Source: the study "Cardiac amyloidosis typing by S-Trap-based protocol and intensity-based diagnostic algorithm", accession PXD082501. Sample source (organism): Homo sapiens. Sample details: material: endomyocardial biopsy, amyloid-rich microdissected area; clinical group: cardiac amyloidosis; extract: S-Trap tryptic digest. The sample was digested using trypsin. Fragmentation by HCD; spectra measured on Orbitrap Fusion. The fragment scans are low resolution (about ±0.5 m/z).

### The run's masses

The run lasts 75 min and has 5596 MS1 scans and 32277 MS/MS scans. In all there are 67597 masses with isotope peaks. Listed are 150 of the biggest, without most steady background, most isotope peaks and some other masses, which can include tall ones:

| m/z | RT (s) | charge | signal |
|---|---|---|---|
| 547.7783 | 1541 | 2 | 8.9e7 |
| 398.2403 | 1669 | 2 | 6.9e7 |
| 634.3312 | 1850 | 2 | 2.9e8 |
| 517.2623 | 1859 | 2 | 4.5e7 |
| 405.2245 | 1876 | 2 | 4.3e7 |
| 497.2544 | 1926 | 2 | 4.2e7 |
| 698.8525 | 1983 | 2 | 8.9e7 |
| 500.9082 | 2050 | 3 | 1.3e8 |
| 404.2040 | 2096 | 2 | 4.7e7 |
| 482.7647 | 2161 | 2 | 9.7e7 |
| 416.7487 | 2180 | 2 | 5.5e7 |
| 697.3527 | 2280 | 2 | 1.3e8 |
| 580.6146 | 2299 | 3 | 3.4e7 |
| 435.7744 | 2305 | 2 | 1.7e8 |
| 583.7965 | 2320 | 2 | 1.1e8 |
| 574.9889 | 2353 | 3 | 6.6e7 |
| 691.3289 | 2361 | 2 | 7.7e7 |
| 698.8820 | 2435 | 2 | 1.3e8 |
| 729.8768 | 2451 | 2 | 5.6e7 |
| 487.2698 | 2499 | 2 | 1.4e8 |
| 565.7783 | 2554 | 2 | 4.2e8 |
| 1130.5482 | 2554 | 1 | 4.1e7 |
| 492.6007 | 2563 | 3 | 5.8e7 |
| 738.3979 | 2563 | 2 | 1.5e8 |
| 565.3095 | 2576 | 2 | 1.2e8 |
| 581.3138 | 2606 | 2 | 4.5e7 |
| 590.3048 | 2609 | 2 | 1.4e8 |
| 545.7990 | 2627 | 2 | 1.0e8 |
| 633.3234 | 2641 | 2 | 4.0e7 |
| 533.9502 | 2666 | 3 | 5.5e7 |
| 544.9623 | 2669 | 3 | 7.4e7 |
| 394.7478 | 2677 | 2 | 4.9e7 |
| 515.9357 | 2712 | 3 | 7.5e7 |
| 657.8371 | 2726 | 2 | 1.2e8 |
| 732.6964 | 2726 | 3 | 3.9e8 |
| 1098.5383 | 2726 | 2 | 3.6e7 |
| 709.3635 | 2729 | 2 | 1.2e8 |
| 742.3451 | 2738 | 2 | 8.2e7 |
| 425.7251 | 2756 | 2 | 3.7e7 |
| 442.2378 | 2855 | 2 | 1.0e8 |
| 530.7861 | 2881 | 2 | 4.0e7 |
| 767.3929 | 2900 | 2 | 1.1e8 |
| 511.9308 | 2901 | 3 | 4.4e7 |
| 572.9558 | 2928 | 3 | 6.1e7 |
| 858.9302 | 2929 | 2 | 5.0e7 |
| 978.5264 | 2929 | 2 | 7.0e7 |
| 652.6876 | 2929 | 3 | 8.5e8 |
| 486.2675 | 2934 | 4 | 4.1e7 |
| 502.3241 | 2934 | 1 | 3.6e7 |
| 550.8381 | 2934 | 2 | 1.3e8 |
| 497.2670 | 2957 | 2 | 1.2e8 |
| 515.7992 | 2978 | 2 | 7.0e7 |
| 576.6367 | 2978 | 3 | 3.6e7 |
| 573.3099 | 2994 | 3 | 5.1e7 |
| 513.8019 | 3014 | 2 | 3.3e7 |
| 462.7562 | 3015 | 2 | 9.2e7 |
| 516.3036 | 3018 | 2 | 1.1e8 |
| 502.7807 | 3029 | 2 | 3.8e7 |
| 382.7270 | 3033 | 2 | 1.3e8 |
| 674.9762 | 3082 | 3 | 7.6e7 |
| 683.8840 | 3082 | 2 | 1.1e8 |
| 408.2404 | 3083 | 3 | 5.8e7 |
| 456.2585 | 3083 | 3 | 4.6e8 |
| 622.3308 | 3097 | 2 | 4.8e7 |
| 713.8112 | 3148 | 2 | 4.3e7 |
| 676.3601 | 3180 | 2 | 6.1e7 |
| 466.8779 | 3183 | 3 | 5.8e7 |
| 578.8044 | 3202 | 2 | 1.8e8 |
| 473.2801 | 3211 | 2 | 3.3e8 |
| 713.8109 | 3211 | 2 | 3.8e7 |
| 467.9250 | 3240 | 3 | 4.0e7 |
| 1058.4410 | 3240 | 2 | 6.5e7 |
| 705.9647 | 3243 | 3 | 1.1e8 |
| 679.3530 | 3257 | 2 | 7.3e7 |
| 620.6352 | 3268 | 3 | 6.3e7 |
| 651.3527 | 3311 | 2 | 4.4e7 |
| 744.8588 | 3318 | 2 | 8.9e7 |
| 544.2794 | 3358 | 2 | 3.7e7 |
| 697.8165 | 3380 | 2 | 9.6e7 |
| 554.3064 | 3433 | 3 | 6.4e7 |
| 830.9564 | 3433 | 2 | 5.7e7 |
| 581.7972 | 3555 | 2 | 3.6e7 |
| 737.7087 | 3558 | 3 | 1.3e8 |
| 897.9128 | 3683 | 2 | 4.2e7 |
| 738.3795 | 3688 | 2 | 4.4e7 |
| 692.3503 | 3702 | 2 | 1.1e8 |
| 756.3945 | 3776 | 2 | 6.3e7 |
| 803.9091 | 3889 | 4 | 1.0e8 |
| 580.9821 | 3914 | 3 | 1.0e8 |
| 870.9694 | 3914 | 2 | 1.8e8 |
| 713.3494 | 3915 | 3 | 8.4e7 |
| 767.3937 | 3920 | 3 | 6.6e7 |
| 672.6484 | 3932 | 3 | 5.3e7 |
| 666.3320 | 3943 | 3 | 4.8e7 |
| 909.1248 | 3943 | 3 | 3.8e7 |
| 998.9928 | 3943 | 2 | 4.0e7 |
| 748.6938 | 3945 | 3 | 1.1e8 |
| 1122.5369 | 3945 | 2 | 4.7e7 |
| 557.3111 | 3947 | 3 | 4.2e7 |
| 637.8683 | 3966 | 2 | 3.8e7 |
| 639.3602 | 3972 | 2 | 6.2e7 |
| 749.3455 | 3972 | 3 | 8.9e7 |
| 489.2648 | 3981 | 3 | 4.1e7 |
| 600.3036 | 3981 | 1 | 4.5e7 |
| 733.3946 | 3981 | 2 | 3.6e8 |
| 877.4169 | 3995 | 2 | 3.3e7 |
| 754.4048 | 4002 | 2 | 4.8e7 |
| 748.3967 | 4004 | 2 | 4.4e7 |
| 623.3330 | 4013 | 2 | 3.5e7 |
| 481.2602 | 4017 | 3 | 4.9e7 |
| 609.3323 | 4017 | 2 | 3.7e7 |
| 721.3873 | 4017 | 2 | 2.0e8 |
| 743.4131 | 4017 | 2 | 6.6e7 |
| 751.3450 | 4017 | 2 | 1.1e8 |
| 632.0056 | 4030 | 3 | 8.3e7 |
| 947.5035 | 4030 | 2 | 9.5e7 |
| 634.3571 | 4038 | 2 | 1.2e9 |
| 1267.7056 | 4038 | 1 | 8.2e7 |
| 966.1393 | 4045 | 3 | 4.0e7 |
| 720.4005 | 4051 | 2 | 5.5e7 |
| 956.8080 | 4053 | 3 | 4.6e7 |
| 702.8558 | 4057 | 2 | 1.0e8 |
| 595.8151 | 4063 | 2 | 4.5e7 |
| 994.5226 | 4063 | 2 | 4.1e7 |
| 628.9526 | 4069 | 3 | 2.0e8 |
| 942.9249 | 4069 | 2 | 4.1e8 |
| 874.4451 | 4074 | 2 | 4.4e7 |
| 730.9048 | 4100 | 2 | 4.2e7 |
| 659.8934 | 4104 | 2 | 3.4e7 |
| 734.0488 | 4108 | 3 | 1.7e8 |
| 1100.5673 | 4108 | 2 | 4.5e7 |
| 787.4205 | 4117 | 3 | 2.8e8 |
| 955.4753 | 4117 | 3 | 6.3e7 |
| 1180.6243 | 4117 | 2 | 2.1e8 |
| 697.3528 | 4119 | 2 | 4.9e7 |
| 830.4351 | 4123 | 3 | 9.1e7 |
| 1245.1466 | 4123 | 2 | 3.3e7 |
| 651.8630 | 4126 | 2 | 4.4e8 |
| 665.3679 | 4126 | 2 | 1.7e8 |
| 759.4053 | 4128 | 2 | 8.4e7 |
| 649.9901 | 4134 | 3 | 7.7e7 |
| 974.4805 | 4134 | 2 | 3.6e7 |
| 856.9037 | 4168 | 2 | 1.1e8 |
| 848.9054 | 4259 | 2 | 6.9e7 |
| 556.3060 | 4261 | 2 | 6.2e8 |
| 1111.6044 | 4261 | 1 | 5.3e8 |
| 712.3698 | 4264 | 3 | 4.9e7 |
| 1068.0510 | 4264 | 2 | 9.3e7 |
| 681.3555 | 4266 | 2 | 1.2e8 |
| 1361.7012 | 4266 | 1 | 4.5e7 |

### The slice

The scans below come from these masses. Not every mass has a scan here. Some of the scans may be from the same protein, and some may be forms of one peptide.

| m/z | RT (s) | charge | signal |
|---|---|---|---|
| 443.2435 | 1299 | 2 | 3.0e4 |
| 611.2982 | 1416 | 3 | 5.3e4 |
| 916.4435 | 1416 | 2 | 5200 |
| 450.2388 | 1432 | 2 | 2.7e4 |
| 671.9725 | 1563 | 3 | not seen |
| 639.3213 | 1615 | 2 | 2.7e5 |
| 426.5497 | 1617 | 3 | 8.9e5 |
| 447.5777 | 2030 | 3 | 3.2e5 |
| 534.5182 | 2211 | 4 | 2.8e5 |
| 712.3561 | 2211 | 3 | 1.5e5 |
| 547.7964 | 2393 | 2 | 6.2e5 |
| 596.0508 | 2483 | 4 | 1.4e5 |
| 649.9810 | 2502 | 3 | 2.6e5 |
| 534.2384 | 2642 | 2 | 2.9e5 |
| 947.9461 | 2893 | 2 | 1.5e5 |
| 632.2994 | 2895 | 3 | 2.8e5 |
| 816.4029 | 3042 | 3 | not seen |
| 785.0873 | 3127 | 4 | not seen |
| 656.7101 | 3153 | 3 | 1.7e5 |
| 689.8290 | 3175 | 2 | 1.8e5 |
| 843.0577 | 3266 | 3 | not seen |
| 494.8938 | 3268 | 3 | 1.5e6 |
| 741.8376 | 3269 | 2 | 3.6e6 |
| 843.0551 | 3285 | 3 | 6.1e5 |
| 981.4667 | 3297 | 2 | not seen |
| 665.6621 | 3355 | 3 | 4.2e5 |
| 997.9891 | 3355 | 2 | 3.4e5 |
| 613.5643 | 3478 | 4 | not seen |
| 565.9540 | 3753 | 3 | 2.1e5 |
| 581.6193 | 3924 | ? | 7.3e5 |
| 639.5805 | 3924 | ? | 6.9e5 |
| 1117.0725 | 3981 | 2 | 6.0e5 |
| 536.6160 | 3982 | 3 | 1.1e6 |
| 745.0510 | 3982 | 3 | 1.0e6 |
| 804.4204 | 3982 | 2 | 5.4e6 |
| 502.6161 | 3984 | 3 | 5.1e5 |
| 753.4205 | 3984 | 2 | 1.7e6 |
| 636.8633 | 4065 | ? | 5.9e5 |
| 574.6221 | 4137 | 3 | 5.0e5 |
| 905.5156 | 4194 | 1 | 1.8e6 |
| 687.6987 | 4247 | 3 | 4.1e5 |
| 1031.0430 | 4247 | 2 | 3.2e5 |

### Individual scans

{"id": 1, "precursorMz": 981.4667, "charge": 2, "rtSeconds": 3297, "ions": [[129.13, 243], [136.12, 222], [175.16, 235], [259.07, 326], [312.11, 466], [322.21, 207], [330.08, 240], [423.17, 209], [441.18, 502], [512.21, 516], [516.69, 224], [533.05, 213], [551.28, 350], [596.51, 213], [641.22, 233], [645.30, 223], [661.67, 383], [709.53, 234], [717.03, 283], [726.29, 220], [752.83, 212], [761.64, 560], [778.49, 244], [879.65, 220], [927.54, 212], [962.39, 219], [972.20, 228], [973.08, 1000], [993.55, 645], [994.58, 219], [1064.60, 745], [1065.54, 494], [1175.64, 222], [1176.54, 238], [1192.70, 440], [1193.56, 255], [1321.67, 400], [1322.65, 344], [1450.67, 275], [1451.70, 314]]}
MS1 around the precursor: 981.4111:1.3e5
Candidates:
- [Gln->pyro-Glu]-QAEEAEEQSNVNLSKFR (0.99)
Ion assignments: 175.16 = y(1), 312.11 = b(3), 322.21 = y(2), 423.17 = b(4)-H2O, 441.18 = b(4), 512.21 = b(5), 533.05 = y(9)++, 641.22 = b(6), 661.67 = y(11)++, 717.03 = y(12)-H2O++, 726.29 = y(12)++, 761.64 = y(13)++, 1064.60 = y(9), 1065.54 = y(9) isotope, 1175.64 = y(10)-NH3, 1192.70 = y(10), 1193.56 = y(10) isotope, 1321.67 = y(11), 1322.65 = y(11) isotope, 1450.67 = y(12)

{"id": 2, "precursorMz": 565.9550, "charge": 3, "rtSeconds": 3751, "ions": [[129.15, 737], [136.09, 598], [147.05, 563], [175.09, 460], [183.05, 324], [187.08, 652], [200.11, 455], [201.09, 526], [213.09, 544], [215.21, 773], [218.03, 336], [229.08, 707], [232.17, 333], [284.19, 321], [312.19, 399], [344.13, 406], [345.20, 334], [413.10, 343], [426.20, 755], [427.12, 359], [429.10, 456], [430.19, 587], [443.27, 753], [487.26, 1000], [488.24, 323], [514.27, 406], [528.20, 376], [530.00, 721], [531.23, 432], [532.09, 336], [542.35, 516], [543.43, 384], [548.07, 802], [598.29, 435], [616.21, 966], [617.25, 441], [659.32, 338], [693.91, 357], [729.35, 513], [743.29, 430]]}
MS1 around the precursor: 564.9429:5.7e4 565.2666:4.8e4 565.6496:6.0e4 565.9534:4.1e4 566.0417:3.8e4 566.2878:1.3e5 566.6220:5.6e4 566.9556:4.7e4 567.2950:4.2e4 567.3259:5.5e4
Candidates: unidentified

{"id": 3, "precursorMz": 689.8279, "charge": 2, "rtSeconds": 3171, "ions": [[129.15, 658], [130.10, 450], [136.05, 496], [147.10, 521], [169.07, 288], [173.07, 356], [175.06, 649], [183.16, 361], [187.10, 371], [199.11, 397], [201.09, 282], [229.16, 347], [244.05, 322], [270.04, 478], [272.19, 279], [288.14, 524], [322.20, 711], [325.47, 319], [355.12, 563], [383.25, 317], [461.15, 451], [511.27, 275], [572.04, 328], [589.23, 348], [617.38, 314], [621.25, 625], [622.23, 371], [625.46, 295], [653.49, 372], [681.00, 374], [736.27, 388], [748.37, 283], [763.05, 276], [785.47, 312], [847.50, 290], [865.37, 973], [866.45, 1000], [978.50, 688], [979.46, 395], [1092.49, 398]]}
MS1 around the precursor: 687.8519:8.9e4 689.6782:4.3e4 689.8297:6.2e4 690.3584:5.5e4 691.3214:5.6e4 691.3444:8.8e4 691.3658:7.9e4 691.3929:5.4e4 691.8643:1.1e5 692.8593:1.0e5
Candidates:
- EGTLIEDSPDFR (0.99)
Ion assignments: 169.07 = b(2)-H2O, 175.06 = y(1), 187.10 = b(2), 270.04 = b(3)-H2O, 288.14 = b(3), 322.20 = y(2), 383.25 = b(4)-H2O, 621.25 = y(5), 625.46 = y(11)++, 681.00 = prec-H2O++, 736.27 = y(6), 847.50 = y(7)-H2O, 865.37 = y(7), 978.50 = y(8), 979.46 = y(8) isotope

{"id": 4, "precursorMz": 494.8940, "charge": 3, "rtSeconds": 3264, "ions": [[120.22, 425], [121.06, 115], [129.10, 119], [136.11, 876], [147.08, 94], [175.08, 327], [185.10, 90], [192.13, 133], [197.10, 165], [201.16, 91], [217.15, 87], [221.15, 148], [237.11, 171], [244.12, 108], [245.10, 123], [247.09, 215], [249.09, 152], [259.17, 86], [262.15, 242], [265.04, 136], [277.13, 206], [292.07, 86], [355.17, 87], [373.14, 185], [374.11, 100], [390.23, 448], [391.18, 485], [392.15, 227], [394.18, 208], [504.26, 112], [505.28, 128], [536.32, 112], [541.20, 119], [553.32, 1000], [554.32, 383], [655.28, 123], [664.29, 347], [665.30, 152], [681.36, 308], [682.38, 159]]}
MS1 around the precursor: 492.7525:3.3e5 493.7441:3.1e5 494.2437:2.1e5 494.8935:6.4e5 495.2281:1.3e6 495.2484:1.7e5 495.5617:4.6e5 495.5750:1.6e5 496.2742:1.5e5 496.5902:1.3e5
Candidates:
- YTFENFQYQSR (0.99)
Ion assignments: 120.22 = immonium F, 136.11 = immonium Y, 175.08 = y(1), 237.11 = a(2), 244.12 = y(2)-H2O, 245.10 = y(2)-NH3, 247.09 = b(2)-H2O, 262.15 = y(2), 265.04 = b(2), 277.13 = y(4)++, 390.23 = y(3), 394.18 = b(3)-H2O, 536.32 = y(8)++ or y(4)-NH3, 541.20 = b(4), 553.32 = y(4), 554.32 = y(4) isotope, 655.28 = b(5), 681.36 = y(5), 682.38 = y(5) isotope

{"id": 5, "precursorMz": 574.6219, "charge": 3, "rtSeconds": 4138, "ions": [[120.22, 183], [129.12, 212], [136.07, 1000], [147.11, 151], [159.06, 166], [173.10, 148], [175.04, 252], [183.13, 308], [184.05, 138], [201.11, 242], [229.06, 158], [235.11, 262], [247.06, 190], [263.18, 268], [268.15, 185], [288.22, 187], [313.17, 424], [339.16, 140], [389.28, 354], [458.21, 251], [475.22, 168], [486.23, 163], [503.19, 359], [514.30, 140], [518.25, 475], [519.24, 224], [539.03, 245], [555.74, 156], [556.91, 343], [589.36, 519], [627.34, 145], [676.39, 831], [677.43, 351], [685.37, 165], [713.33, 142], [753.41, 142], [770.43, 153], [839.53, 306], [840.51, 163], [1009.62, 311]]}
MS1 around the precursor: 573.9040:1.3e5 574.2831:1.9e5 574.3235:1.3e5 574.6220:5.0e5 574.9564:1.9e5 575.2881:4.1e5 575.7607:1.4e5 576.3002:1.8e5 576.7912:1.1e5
Candidates:
- [Gln->pyro-Glu]-QYNNPIGLYSAETLR (0.99)
Ion assignments: 136.07 = immonium Y, 175.04 = y(1), 247.06 = a(2), 288.22 = y(2), 389.28 = y(3), 475.22 = a(4), 486.23 = b(4)-NH3, 503.19 = b(4), 518.25 = y(4), 589.36 = y(5), 676.39 = y(6), 677.43 = y(6) isotope, 685.37 = a(6), 713.33 = b(6), 770.43 = b(7), 839.53 = y(7), 840.51 = y(7) isotope, 1009.62 = y(9)

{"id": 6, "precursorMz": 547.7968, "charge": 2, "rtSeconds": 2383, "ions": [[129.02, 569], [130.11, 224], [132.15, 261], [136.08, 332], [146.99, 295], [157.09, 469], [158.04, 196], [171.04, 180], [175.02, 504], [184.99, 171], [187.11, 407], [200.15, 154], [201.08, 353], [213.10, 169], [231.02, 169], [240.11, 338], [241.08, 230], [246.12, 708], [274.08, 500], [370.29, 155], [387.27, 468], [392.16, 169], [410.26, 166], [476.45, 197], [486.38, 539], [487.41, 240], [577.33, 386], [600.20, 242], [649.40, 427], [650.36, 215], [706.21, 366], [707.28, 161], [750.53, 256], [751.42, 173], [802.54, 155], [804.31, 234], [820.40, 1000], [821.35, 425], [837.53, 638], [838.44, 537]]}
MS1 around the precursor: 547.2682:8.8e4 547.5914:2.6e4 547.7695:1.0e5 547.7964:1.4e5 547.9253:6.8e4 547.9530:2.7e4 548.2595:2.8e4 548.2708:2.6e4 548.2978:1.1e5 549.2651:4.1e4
Candidates:
- EQSTYVLVR (0.99)
Ion assignments: 136.08 = immonium Y, 157.09 = y(1)-H2O, 175.02 = y(1), 240.11 = b(2)-H2O, 274.08 = y(2), 370.29 = y(3)-NH3, 387.27 = y(3), 486.38 = y(4), 487.41 = y(4) isotope, 649.40 = y(5), 650.36 = y(5) isotope, 750.53 = y(6), 804.31 = b(7)-NH3, 837.53 = y(7)

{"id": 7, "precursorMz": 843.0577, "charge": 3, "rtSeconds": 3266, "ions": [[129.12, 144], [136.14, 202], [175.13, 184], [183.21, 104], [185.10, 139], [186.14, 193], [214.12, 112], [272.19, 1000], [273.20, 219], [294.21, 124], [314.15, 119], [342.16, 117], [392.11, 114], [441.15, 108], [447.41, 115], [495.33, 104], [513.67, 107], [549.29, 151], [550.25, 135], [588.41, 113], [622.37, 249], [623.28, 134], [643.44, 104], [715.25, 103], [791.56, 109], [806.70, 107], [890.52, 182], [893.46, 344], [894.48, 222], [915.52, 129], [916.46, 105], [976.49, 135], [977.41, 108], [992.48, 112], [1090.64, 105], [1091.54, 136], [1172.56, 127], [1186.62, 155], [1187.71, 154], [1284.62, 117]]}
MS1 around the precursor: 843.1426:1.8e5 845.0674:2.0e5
Candidates:
- VDGSNLEGGSQQAPLT[Phospho]PPNTPDPR (0.85)
Ion assignments: 175.13 = y(1), 272.19 = y(2) or b(3), 447.41 = y(8)++, 622.37 = b(13)++, 715.25 = b(7), 806.70 = y(14)++, 893.46 = y(8), 894.48 = y(8) isotope, 976.49 = y(9)-H3PO4, 1172.56 = b(12), 1186.62 = y(11)-H3PO4, 1284.62 = y(11)

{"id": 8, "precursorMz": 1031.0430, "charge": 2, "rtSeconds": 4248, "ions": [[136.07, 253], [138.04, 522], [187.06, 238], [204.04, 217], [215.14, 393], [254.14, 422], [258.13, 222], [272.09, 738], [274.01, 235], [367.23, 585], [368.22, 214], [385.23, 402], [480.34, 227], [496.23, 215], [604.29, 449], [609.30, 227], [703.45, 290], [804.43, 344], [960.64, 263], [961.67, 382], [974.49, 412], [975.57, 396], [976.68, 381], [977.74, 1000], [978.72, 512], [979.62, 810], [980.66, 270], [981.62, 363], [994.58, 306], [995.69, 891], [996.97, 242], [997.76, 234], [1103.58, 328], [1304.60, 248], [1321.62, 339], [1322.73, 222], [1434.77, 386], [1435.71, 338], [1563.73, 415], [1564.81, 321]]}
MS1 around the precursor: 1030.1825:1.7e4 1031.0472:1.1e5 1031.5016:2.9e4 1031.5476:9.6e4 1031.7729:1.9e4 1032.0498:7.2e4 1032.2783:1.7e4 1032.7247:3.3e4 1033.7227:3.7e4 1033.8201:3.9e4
Candidates:
- GLTLIELW[Dioxidation]EGLTVDDVQK (0.90)
Ion assignments: 254.14 = b(3)-H2O, 258.13 = y(2)-NH3, 272.09 = b(3), 367.23 = b(4)-H2O, 385.23 = b(4), 480.34 = b(5)-H2O, 604.29 = y(5), 609.30 = b(6)-H2O, 703.45 = y(6), 804.43 = y(7), 974.49 = y(9), 1103.58 = y(10), 1304.60 = y(11)-NH3, 1321.62 = y(11), 1322.73 = y(11) isotope, 1434.77 = y(12), 1435.71 = y(12) isotope, 1563.73 = y(13), 1564.81 = y(13) isotope

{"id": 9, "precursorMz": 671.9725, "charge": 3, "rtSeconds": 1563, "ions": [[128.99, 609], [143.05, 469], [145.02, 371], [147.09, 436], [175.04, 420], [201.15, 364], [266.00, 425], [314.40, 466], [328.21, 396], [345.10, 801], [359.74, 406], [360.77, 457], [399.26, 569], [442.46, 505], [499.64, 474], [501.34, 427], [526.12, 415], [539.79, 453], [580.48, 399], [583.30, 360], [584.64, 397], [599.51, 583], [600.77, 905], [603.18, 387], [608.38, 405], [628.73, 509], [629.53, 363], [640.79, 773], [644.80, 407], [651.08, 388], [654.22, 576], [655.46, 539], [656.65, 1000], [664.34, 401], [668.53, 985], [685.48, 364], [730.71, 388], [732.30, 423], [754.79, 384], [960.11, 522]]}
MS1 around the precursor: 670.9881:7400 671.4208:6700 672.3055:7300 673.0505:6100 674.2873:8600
Candidates: none found

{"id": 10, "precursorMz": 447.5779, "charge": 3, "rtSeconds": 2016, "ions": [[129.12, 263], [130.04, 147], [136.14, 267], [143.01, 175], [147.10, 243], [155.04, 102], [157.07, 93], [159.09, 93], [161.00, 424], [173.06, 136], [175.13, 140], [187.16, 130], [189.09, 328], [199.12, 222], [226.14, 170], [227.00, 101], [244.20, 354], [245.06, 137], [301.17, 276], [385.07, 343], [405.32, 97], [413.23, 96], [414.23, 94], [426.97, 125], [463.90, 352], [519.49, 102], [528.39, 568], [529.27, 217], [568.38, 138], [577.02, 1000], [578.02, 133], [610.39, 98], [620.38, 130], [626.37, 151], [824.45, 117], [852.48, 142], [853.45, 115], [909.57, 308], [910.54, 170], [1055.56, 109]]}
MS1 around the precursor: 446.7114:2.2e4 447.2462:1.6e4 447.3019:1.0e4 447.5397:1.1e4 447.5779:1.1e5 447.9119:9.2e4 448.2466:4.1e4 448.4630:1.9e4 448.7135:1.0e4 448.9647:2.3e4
Candidates:
- TSPEGARDLLGPK (0.99)
Ion assignments: 129.12 = y(1)-H2O, 147.10 = y(1), 161.00 = a(2), 189.09 = b(2), 226.14 = y(2)-H2O, 244.20 = y(2), 301.17 = y(3), 385.07 = y(11)+++, 463.90 = y(9)++, 519.49 = y(10)-H2O++, 528.39 = y(10)++, 577.02 = y(11)++, 620.38 = y(12)++, 852.48 = y(8)-NH3, 1055.56 = y(10)

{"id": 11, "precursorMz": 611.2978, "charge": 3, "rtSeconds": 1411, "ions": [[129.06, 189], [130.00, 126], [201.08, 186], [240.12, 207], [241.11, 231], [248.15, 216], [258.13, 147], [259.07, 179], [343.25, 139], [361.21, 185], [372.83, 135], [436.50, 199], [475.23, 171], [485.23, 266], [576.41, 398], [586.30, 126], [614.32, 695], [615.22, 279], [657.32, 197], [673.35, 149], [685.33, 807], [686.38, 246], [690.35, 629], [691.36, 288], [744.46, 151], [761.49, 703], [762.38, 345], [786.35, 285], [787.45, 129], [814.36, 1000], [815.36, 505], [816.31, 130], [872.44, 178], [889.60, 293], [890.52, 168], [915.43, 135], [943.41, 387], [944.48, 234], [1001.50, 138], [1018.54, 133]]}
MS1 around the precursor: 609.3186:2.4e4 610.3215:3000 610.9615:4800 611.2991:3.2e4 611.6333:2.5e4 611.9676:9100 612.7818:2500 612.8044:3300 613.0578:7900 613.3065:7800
Candidates:
- RQAEEAEEQSNVNLSK (0.90)
Ion assignments: 129.06 = y(1)-H2O or a(1), 343.25 = b(6)++, 485.23 = b(4), 586.30 = a(5), 614.32 = b(5), 615.22 = b(5) isotope, 657.32 = y(6)-NH3 or a(6), 685.33 = b(6), 744.46 = y(7)-NH3, 761.49 = y(7), 762.38 = y(7) isotope, 786.35 = a(7), 814.36 = b(7), 815.36 = b(7) isotope, 872.44 = y(8)-NH3, 889.60 = y(8), 890.52 = y(8) isotope, 943.41 = b(8), 944.48 = b(8) isotope, 1001.50 = y(9)-NH3, 1018.54 = y(9)

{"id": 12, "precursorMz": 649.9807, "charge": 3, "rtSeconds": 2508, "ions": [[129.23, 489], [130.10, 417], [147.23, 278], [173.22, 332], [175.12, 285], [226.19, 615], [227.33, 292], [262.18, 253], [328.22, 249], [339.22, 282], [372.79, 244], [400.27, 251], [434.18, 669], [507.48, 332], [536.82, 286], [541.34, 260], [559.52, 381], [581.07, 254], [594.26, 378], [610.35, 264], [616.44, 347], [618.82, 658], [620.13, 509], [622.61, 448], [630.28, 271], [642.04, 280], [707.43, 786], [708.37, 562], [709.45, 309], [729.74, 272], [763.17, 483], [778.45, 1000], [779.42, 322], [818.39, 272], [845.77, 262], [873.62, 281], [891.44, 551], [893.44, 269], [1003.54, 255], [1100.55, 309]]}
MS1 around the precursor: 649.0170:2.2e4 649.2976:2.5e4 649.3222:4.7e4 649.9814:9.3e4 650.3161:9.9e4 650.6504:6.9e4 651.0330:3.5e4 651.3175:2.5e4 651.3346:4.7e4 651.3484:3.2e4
Candidates:
- TSNSQEPSPQ[Deamidated]LASSVASTR (0.55)
- TSN[Deamidated]SQEPSPQLASSVASTR (0.30)
- TSNSQ[Deamidated]EPSPQLASSVASTR (0.05)
The site of the modification is ambiguous.
Ion assignments, taking the likeliest candidate: 175.12 = y(1), 372.79 = b(7)++, 434.18 = y(4), 559.52 = y(11)++, 620.13 = y(6), 630.28 = b(6)-NH3, 707.43 = y(7), 778.45 = y(8), 779.42 = y(8) isotope, 891.44 = y(9), 1003.54 = y(10)-NH3

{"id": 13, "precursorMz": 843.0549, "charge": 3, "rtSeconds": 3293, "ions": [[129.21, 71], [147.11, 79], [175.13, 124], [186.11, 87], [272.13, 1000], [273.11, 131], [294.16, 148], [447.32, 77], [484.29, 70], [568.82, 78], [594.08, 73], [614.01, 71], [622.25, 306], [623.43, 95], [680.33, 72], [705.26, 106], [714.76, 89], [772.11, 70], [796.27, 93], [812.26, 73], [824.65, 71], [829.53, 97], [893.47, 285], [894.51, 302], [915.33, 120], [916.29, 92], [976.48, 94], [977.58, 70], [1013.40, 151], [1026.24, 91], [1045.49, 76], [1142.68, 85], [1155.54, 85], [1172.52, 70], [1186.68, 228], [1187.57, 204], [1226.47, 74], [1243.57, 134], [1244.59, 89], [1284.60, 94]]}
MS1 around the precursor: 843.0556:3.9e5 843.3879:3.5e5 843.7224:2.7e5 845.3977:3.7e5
Same precursor as scan 7 and at about the same time. Recurring here: that scan's b(12), b(13)++, y(1), y(8), y(8)++ and y(11).
Candidates:
- VDGSNLEGGSQQAPLT[Phospho]PPNTPDPR (0.98)
Ion assignments: 175.13 = y(1), 272.13 = y(2) or b(3), 447.32 = y(8)++, 484.29 = y(4), 622.25 = b(13)++, 796.27 = y(7), 812.26 = b(9)-NH3, 829.53 = y(16)-H3PO4++ or b(9), 893.47 = y(8), 915.33 = b(18)++, 976.48 = y(9)-H3PO4, 977.58 = y(9)-H3PO4 isotope, 1013.40 = b(20)-H2O++, 1155.54 = b(12)-NH3, 1172.52 = b(12), 1186.68 = y(11)-H3PO4, 1187.57 = y(10), 1226.47 = b(13)-NH3, 1243.57 = b(13), 1244.59 = b(13) isotope, 1284.60 = y(11)

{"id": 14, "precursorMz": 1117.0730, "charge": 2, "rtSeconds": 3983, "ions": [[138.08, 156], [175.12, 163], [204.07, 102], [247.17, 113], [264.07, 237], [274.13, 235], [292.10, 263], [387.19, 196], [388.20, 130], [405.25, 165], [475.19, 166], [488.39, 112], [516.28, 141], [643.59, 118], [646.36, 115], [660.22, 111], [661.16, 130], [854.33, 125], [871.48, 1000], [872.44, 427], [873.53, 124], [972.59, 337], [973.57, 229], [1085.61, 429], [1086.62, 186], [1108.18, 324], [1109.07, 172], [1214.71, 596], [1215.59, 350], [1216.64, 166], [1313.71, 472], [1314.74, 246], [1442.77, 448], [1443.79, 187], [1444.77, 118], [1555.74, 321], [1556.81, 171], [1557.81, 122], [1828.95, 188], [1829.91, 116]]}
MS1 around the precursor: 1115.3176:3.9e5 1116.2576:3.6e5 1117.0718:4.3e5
Candidates:
- QYLSGELEVELTPQGTLAER (0.99)
Ion assignments: 175.12 = y(1), 264.07 = a(2), 274.13 = b(2)-H2O, 292.10 = b(2), 387.19 = b(3)-H2O, 405.25 = b(3), 475.19 = b(4)-NH3, 488.39 = y(4), 646.36 = y(6), 660.22 = b(6)-H2O, 661.16 = b(6)-NH3, 871.48 = y(8), 872.44 = y(8) isotope, 972.59 = y(9), 973.57 = y(9) isotope, 1085.61 = y(10), 1086.62 = y(10) isotope, 1108.18 = prec-H2O++, 1214.71 = y(11), 1215.59 = y(11) isotope, 1313.71 = y(12), 1314.74 = y(12) isotope, 1442.77 = y(13), 1443.79 = y(13) isotope, 1555.74 = y(14), 1556.81 = y(14) isotope, 1828.95 = y(17), 1829.91 = y(17) isotope

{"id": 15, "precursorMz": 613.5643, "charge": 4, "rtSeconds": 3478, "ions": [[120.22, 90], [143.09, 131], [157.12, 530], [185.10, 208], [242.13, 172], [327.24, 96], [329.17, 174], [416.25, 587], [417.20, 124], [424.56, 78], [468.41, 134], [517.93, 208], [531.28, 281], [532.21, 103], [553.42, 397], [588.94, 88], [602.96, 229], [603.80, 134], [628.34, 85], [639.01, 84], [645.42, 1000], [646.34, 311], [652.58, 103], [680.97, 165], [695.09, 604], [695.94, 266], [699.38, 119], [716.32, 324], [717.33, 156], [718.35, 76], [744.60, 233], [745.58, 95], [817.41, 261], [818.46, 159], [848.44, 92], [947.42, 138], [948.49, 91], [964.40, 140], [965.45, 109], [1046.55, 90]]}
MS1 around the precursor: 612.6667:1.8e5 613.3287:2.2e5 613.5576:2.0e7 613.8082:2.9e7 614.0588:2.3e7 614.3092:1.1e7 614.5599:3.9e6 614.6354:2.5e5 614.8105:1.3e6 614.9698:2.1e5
Candidates:
- VGLVEWHPTAANILFSAGYDYK (0.90)
Ion assignments: 120.22 = immonium F, 157.12 = b(2), 242.13 = a(3), 588.94 = y(10)++, 628.34 = y(5)-NH3, 645.42 = y(5), 646.34 = y(5) isotope, 695.09 = b(13)++, 699.38 = y(6)-NH3, 716.32 = y(6), 717.33 = y(6) isotope, 1046.55 = y(9)-NH3

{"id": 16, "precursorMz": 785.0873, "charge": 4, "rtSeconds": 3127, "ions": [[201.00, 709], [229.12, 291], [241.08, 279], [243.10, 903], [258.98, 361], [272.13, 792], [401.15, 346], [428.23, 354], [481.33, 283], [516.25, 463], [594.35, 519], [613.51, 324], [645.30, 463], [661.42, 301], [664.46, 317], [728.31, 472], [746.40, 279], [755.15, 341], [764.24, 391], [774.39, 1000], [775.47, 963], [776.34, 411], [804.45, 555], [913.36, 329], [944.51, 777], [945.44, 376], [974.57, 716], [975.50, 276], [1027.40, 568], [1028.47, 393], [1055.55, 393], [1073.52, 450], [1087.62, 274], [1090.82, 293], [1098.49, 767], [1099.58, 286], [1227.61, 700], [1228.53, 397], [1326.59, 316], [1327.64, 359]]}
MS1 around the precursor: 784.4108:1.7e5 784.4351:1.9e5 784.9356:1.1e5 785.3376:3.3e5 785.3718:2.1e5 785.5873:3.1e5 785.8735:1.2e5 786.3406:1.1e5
Candidates:
- AEVGAPLSPDHSEEEEEEEEGLEEDEPR (0.90)
Ion assignments: 201.00 = b(2) or y(3)++, 272.13 = y(2) or a(3), 401.15 = y(3), 428.23 = b(5), 516.25 = y(4), 645.30 = y(5), 774.39 = y(6), 804.45 = b(9)-H2O, 944.51 = y(8), 945.44 = y(8) isotope, 1073.52 = y(9)

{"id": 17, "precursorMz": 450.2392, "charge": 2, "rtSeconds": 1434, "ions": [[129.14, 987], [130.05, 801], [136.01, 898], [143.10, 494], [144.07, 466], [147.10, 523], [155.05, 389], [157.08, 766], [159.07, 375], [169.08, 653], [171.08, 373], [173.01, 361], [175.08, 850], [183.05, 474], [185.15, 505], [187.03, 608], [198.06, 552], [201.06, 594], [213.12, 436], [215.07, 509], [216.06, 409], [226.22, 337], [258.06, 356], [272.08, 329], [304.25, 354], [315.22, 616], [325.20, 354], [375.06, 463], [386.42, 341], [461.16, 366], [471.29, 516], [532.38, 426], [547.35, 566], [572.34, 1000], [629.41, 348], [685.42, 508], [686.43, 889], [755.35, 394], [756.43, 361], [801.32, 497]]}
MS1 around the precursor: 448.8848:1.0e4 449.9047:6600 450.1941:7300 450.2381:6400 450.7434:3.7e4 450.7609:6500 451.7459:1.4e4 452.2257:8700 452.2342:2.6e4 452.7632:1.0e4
Candidates:
- KEGAAGNPR (0.90)
Ion assignments: 157.08 = y(1)-H2O, 175.08 = y(1), 258.06 = b(2), 272.08 = y(2), 315.22 = b(3)

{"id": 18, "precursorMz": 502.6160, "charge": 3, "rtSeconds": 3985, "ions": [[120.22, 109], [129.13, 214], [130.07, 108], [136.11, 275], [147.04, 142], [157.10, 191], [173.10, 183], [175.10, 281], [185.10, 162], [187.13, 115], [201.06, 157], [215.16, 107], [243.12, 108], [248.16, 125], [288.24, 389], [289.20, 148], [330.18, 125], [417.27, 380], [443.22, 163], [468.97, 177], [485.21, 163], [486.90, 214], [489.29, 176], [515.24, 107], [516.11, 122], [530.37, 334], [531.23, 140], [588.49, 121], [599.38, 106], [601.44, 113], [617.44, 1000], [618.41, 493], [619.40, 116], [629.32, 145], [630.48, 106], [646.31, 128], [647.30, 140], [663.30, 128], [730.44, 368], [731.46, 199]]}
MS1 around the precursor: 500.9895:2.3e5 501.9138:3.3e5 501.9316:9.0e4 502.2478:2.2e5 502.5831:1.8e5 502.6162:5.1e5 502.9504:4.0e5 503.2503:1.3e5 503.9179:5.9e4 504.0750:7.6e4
Candidates:
- ITNNYGLLSLEIR (0.99)
Ion assignments: 136.11 = immonium Y, 157.10 = y(1)-H2O, 175.10 = y(1), 187.13 = a(2), 215.16 = b(2), 288.24 = y(2), 417.27 = y(3), 443.22 = b(4), 530.37 = y(4), 531.23 = y(4) isotope, 599.38 = y(5)-H2O, 617.44 = y(5), 618.41 = y(5) isotope, 646.31 = y(11)++ or b(6)-NH3, 663.30 = b(6), 730.44 = y(6), 731.46 = y(6) isotope

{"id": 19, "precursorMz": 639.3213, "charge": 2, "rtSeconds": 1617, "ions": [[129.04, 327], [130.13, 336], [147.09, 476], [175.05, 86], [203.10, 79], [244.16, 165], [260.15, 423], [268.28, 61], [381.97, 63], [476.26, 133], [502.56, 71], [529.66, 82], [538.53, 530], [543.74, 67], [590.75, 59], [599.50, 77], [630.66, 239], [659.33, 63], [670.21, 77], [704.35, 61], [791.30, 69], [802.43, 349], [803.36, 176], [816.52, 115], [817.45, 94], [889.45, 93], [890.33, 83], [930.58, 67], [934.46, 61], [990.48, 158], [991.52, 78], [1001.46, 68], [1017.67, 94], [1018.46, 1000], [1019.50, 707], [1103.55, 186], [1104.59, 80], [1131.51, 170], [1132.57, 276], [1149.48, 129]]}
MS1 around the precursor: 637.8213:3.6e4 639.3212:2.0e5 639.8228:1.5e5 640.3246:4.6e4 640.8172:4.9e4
Candidates:
- SDQSRLDSELK (0.90)
- QMNC[Carbamidomethyl]NLKELK (0.05)
Another sequence also explains some of the peaks.
Ion assignments, taking the likeliest candidate: 129.04 = y(1)-H2O, 147.09 = y(1), 175.05 = a(2), 203.10 = b(2), 260.15 = y(2), 476.26 = y(4), 538.53 = y(9)++, 659.33 = a(6), 670.21 = b(6)-NH3, 704.35 = y(6), 802.43 = b(7), 803.36 = b(7) isotope, 889.45 = b(8), 930.58 = y(8)-NH3, 990.48 = a(9), 1001.46 = b(9)-NH3, 1018.46 = b(9), 1019.50 = b(9) isotope, 1103.55 = a(10), 1131.51 = b(10)

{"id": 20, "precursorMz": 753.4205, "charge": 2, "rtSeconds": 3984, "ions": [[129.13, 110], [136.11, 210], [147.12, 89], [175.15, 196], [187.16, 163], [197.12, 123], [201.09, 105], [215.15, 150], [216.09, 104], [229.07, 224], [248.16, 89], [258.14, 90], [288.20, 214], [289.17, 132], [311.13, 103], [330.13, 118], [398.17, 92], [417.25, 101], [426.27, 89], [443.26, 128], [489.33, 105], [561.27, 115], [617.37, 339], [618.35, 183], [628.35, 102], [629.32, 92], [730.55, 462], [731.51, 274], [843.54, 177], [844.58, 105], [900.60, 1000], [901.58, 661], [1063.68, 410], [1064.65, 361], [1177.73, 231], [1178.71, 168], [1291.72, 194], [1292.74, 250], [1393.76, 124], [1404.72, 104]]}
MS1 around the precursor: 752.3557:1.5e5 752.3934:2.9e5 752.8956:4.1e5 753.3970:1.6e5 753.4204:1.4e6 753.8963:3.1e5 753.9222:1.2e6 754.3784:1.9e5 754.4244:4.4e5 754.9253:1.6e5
The same neutral mass as scan 18, in a different charge state and at about the same time. Shared peaks include that scan's b(2), b(4), y(1), y(2), y(3), y(5) and y(6).
Candidates:
- ITNNYGLLSLEIR (0.99)
Ion assignments: 136.11 = immonium Y, 175.15 = y(1), 187.16 = a(2), 197.12 = b(2)-H2O, 215.15 = b(2), 288.20 = y(2), 311.13 = b(3)-H2O, 417.25 = y(3), 426.27 = b(4)-NH3, 443.26 = b(4), 617.37 = y(5), 618.35 = y(5) isotope, 730.55 = y(6), 731.51 = y(6) isotope, 843.54 = y(7), 844.58 = y(7) isotope, 900.60 = y(8), 901.58 = y(8) isotope, 1063.68 = y(9), 1177.73 = y(10), 1178.71 = y(10) isotope, 1291.72 = y(11)

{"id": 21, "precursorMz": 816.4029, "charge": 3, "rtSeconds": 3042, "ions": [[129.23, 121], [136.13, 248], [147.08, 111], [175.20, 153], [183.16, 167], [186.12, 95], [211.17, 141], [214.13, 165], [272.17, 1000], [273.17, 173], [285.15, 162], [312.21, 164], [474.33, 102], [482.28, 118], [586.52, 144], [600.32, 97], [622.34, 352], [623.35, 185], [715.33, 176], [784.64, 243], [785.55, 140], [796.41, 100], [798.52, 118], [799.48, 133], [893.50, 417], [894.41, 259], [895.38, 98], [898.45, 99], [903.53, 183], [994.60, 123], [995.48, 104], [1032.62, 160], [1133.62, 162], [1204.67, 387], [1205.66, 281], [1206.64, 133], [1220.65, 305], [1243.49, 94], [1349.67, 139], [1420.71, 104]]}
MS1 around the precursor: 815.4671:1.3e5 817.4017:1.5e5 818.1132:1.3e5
Against scan 13, this peptide measures about 79.96 Da lighter. Shared peaks include that scan's b(13), b(13)++, y(1), y(7) and y(8). Moved by the same mass: scan 13's y(11) to 1204.67.
Candidates:
- VDGSNLEGGSQQAPLTPPNTPDPR (0.90)
Ion assignments: 175.20 = y(1), 272.17 = y(2) or b(3), 622.34 = b(13)++, 715.33 = b(7), 796.41 = y(7), 893.50 = y(8), 894.41 = y(8) isotope, 898.45 = b(10)-H2O, 994.60 = y(9), 1204.67 = y(11), 1205.66 = y(11) isotope, 1243.49 = b(13)

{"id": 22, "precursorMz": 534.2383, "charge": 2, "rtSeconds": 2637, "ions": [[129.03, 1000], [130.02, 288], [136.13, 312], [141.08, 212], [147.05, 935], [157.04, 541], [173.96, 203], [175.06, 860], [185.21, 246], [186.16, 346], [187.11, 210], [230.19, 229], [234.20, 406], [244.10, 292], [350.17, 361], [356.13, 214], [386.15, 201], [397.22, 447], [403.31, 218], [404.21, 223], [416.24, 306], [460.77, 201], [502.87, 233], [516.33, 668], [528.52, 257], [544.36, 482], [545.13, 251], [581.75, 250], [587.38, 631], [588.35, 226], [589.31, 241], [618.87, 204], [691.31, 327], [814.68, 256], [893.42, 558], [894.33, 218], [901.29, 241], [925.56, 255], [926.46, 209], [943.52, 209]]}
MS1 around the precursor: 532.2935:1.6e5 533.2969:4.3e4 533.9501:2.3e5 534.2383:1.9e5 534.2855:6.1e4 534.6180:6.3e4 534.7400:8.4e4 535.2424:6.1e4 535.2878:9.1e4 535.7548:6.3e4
Candidates:
- SSSDFFYSK (0.99)
Ion assignments: 129.03 = y(1)-H2O, 136.13 = immonium Y, 147.05 = a(2) or y(1), 157.04 = b(2)-H2O, 175.06 = b(2), 234.20 = y(2), 244.10 = b(3)-H2O, 397.22 = y(3), 544.36 = y(4), 691.31 = y(5), 893.42 = y(7), 894.33 = y(7) isotope

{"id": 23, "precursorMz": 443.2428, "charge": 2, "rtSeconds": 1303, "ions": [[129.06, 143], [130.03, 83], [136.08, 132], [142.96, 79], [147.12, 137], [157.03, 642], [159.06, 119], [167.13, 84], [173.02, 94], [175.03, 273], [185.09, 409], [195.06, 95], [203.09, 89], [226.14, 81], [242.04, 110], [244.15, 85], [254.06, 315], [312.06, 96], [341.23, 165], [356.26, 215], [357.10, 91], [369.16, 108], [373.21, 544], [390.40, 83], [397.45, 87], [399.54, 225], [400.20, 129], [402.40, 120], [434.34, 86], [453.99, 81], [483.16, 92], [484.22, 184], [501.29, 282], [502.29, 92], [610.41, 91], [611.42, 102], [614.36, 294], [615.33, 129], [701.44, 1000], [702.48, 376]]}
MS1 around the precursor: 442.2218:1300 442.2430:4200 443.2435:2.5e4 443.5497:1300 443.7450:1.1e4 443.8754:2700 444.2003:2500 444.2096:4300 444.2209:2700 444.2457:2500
Candidates:
- SPSLQPTR (0.99)
Ion assignments: 157.03 = a(2), 167.13 = b(2)-H2O, 175.03 = y(1), 185.09 = b(2), 244.15 = a(3), 254.06 = b(3)-H2O, 373.21 = y(3), 434.34 = prec-H2O++, 484.22 = y(4)-NH3, 501.29 = y(4), 502.29 = y(4) isotope, 610.41 = b(6), 614.36 = y(5), 615.33 = y(5) isotope, 701.44 = y(6), 702.48 = y(6) isotope

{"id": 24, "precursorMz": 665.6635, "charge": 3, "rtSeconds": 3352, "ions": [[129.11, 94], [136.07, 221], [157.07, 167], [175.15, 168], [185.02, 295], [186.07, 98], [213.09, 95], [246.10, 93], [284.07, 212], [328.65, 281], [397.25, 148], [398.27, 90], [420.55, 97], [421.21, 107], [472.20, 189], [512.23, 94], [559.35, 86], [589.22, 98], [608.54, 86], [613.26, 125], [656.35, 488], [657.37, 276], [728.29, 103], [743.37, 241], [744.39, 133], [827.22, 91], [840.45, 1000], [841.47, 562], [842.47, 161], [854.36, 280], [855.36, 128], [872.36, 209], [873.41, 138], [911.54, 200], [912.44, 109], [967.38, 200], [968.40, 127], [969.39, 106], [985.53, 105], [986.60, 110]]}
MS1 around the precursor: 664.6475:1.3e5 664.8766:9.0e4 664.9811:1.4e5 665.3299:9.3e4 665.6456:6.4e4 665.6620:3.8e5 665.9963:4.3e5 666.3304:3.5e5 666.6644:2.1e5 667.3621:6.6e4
Candidates:
- DPALDTN[Deamidated]GSLVAPSPSPEAR (0.95)
Ion assignments: 157.07 = y(1)-H2O, 175.15 = y(1), 185.02 = a(2), 213.09 = b(2), 246.10 = y(2), 284.07 = b(3), 328.65 = y(6)++, 397.25 = b(4), 472.20 = y(4), 512.23 = b(5), 559.35 = y(5), 613.26 = b(6), 656.35 = y(6), 657.37 = y(6) isotope, 728.29 = b(7), 743.37 = y(7), 744.39 = y(7) isotope, 840.45 = y(8), 841.47 = y(8) isotope, 854.36 = b(9)-H2O, 872.36 = b(9), 873.41 = b(9) isotope, 911.54 = y(9), 912.44 = y(9) isotope, 985.53 = b(10)

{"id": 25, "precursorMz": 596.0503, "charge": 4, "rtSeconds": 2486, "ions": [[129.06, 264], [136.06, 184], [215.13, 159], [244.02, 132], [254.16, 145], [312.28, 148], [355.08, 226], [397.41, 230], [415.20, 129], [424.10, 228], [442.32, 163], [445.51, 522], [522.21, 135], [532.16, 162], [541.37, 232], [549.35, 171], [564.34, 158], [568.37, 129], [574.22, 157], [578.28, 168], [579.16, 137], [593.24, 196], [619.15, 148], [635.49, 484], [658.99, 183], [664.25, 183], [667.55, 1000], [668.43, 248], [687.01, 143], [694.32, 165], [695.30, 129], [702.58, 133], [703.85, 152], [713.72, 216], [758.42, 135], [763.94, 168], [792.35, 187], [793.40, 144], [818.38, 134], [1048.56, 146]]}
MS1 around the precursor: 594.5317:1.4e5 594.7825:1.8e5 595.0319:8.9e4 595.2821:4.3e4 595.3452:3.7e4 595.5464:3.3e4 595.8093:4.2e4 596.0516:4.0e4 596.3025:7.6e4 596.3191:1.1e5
Candidates:
- [Acetyl]-TLPHSLGGAGDPRPPQAM[Oxidation]EVHR (0.90)
Ion assignments: 312.28 = y(2), 445.51 = y(11)+++, 522.21 = y(4)-H2O, 564.34 = b(12)-H2O++ or y(16)+++, 578.28 = b(5), 667.55 = y(11)++, 758.42 = y(6), 1048.56 = b(11)

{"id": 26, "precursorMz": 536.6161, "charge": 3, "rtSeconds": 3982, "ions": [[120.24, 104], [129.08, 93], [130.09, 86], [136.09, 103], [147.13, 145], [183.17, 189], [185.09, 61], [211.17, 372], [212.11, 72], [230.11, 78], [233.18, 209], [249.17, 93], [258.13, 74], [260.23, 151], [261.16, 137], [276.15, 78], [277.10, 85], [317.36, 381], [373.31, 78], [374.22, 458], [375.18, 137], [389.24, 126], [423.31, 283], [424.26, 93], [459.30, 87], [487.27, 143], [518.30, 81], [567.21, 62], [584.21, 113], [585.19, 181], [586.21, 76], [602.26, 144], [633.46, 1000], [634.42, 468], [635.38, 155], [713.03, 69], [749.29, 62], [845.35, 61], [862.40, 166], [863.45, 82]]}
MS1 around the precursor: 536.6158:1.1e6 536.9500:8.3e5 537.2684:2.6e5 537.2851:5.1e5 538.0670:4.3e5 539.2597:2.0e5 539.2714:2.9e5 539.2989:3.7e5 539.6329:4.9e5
Candidates:
- LFQEDNDIPLYLK (0.99)
Ion assignments: 120.24 = immonium F, 129.08 = y(1)-H2O, 136.09 = immonium Y, 147.13 = y(1), 233.18 = a(2), 260.23 = y(2), 317.36 = y(5)++ or b(5)++, 374.22 = b(6)++ or y(6)++, 389.24 = b(3), 423.31 = y(3), 424.26 = y(3) isotope, 518.30 = b(4), 633.46 = y(5), 634.42 = y(5) isotope, 845.35 = b(7)-NH3, 862.40 = b(7), 863.45 = b(7) isotope

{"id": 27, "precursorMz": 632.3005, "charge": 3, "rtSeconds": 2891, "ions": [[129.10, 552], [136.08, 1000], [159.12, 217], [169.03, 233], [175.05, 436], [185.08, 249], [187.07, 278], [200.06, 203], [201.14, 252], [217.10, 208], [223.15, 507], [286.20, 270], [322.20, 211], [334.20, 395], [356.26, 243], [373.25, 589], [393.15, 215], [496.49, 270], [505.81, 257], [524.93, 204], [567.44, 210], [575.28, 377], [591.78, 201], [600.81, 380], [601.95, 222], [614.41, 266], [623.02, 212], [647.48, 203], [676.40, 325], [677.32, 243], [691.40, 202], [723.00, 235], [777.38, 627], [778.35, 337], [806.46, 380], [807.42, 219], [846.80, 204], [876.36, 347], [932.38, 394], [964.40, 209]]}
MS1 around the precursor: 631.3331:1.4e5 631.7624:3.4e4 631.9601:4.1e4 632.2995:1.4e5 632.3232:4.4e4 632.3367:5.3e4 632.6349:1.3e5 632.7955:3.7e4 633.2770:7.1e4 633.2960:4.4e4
Candidates:
- SYAYTQAAYVTTSDPTR (0.99)
Ion assignments: 136.08 = immonium Y, 175.05 = y(1), 187.07 = y(3)++, 223.15 = a(2), 322.20 = b(3), 356.26 = y(3)-NH3, 373.25 = y(3), 393.15 = b(7)++, 575.28 = y(5), 591.78 = y(11)++, 676.40 = y(6), 777.38 = y(7), 778.35 = y(7) isotope, 876.36 = y(8)

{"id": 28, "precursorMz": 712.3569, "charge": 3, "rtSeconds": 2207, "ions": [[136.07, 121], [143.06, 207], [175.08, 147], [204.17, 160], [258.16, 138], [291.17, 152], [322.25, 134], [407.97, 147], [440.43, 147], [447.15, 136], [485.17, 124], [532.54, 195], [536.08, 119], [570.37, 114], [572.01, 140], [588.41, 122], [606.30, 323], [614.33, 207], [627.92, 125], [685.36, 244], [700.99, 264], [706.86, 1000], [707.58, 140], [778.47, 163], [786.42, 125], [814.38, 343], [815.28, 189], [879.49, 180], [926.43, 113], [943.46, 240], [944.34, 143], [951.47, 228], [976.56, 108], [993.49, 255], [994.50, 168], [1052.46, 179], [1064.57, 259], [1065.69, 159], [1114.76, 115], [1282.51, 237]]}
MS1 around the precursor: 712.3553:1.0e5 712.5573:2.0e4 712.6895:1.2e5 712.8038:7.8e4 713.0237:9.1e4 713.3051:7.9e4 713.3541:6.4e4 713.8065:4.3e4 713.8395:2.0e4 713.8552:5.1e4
Relative to scan 11, the neutral mass is about 303.18 Da heavier. The peaks in common include scan 11's b(4), b(5), b(6), b(7) and b(8). Shifted by that mass: that scan's y(7) to 1064.57 (y(9) here).
Candidates:
- RQAEEAEEQSNVNLSKFR (0.99)
Ion assignments: 143.06 = b(2)++, 175.08 = y(1), 322.25 = y(2), 407.97 = b(7)++, 485.17 = b(4), 536.08 = b(9)++, 614.33 = b(5), 627.92 = b(11)-H2O++, 685.36 = b(6), 786.42 = a(7), 814.38 = b(7), 815.28 = b(7) isotope, 926.43 = b(8)-NH3 or y(16)++, 943.46 = b(8), 944.34 = b(8) isotope, 1064.57 = y(9), 1065.69 = y(9) isotope

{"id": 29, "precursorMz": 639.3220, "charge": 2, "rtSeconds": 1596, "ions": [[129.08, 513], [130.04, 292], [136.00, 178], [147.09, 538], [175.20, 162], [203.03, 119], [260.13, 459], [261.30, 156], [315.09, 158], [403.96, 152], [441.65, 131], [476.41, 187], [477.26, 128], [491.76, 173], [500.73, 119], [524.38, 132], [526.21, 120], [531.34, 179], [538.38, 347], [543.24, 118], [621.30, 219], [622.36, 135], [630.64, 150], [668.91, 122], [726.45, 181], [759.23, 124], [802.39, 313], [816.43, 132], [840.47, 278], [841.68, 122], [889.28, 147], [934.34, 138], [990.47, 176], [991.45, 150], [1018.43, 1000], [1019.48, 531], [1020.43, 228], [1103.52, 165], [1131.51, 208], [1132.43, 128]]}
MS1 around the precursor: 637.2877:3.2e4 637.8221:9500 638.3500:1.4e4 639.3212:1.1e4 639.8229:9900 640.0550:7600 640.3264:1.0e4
Same precursor as scan 19 and at about the same time. The peaks in common include scan 19's b(2), b(7), b(8), b(9), b(10), y(1), y(2) and y(9)++.
Candidates:
- SDQSRLDSELK (0.85)
- QMNC[Carbamidomethyl]NLKELK (0.10)
Another sequence also explains some of the peaks.
Ion assignments, taking the likeliest candidate: 129.08 = y(1)-H2O, 147.09 = y(1), 175.20 = a(2), 203.03 = b(2), 260.13 = y(2), 538.38 = y(9)++, 630.64 = prec-H2O++, 802.39 = b(7), 889.28 = b(8), 990.47 = a(9), 1018.43 = b(9), 1019.48 = b(9) isotope, 1103.52 = a(10), 1131.51 = b(10), 1132.43 = b(10) isotope

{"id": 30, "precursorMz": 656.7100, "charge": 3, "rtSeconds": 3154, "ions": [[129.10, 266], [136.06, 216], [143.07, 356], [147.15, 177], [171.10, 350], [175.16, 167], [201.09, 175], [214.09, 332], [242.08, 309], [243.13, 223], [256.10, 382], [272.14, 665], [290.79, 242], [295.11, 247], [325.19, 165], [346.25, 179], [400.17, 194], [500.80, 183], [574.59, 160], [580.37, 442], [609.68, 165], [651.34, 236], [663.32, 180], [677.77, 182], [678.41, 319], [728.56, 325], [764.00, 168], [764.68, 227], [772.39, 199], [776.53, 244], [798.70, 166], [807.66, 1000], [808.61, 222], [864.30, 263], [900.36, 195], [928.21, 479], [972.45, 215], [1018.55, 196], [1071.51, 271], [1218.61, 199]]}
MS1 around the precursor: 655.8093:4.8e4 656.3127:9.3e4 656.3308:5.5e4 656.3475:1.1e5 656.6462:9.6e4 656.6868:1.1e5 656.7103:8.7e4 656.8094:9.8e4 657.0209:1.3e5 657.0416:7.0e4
Candidates:
- AAAVSLENVLLDVKELQR (0.80)
Ion assignments: 143.07 = b(2), 175.16 = y(1), 214.09 = b(3), 295.11 = b(4)-H2O, 400.17 = b(5), 500.80 = y(8)++, 609.68 = y(16)+++, 728.56 = y(12)++, 772.39 = y(6)

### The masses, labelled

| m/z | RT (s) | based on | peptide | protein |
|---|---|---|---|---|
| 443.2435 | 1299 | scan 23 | SPSLQPTR | ABLIM1 (or a close relative) |
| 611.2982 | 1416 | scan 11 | RQAEEAEEQSNVNLSK | MYH1 |
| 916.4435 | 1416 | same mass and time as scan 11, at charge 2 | RQAEEAEEQSNVNLSK | MYH1 |
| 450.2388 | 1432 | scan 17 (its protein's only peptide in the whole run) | KEGAAGNPR | NECAP2 (rests on one peptide) |
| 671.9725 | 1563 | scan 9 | unlabelled | - |
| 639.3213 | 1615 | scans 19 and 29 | SDQSRLDSELK | KRT1 (or a close relative), a contaminant |
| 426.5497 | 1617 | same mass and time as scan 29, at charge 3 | SDQSRLDSELK | KRT1 (or a close relative), a contaminant |
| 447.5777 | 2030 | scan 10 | TSPEGARDLLGPK | LDB3 |
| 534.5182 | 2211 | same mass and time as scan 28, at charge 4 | RQAEEAEEQSNVNLSKFR | MYH1 |
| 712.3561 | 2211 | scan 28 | RQAEEAEEQSNVNLSKFR | MYH1 |
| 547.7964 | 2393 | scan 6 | EQSTYVLVR | MYOM3 |
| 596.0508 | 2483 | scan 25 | [Acetyl]-TLPHSLGGAGDPRPPQAM[Oxidation]EVHR | MYOM3 |
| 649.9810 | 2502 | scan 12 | TSNSQEPSPQ[Deamidated]LASSVASTR (site uncertain) | PDLIM5 |
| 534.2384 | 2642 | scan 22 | SSSDFFYSK | ABLIM1 (or a close relative) |
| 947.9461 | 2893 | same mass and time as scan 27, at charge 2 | SYAYTQAAYVTTSDPTR | DMD |
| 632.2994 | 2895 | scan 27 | SYAYTQAAYVTTSDPTR | DMD |
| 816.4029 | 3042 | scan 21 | VDGSNLEGGSQQAPLTPPNTPDPR | MYOZ2 |
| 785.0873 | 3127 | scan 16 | AEVGAPLSPDHSEEEEEEEEGLEEDEPR | HRC |
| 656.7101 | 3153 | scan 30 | AAAVSLENVLLDVKELQR (uncertain) | - |
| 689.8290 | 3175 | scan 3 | EGTLIEDSPDFR | MYPN |
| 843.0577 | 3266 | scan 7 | VDGSNLEGGSQQAPLT[Phospho]PPNTPDPR | MYOZ2 |
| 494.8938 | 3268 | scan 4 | YTFENFQYQSR | MYOZ2 |
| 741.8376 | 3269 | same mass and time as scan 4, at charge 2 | YTFENFQYQSR | MYOZ2 |
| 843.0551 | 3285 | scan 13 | VDGSNLEGGSQQAPLT[Phospho]PPNTPDPR | MYOZ2 |
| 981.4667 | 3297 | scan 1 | [Gln->pyro-Glu]-QAEEAEEQSNVNLSKFR | MYH1 |
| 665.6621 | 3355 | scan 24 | DPALDTN[Deamidated]GSLVAPSPSPEAR | LDB3 |
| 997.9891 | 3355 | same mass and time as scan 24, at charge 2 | DPALDTN[Deamidated]GSLVAPSPSPEAR | LDB3 |
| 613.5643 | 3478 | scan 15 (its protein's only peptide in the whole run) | VGLVEWHPTAANILFSAGYDYK | CORO2A (rests on one peptide) |
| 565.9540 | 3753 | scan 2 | unlabelled | - |
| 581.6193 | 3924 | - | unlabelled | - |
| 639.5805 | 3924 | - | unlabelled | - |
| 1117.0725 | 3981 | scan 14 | QYLSGELEVELTPQGTLAER | OXCT1 |
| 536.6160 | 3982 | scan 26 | LFQEDNDIPLYLK | COX7A1 |
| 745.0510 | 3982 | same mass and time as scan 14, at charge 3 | QYLSGELEVELTPQGTLAER | OXCT1 |
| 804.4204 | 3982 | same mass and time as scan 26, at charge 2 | LFQEDNDIPLYLK | COX7A1 |
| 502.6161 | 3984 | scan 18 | ITNNYGLLSLEIR | MYOM3 |
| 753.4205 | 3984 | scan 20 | ITNNYGLLSLEIR | MYOM3 |
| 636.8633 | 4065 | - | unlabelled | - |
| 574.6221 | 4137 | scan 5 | [Gln->pyro-Glu]-QYNNPIGLYSAETLR | LDB3 |
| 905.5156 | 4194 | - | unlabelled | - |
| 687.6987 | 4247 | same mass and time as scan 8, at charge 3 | GLTLIELW[Dioxidation]EGLTVDDVQK | OXCT1 |
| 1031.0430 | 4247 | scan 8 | GLTLIELW[Dioxidation]EGLTVDDVQK | OXCT1 |

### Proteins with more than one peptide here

- Scans 1, 11 and 28: 3 peptides of Myosin-1 (MYH1, P12882). These scans cover residues 1884-1901 of its 1939 residues.
- Scans 4, 7, 13 and 21: 2 peptides of Myozenin-2 (MYOZ2, Q9NPC6). These scans cover residues 68-78 and 92-115 of its 264 residues.
- Scans 5, 10 and 24: 3 peptides of LIM domain-binding protein 3 (LDB3, O75112). These scans cover residues 108-127, 172-184 and 194-208 of its 727 residues.
- Scans 6, 18, 20 and 25: 3 peptides of Myomesin-3 (MYOM3, Q5VTT5). These scans cover residues 2-23, 206-218 and 355-363 of its 1437 residues.
- Scans 8 and 14: 2 peptides of Succinyl-CoA:3-ketoacid coenzyme A transferase 1, mitochondrial (OXCT1, P55809). These scans cover residues 125-144 and 483-500 of its 520 residues.
- Scans 22 and 23: 2 peptides of Isoform 6 of Actin-binding LIM protein 1 (ABLIM1, O14639-6). These scans cover residues 294-302 and 311-318 of its 748 residues. Each could also come from a close relative.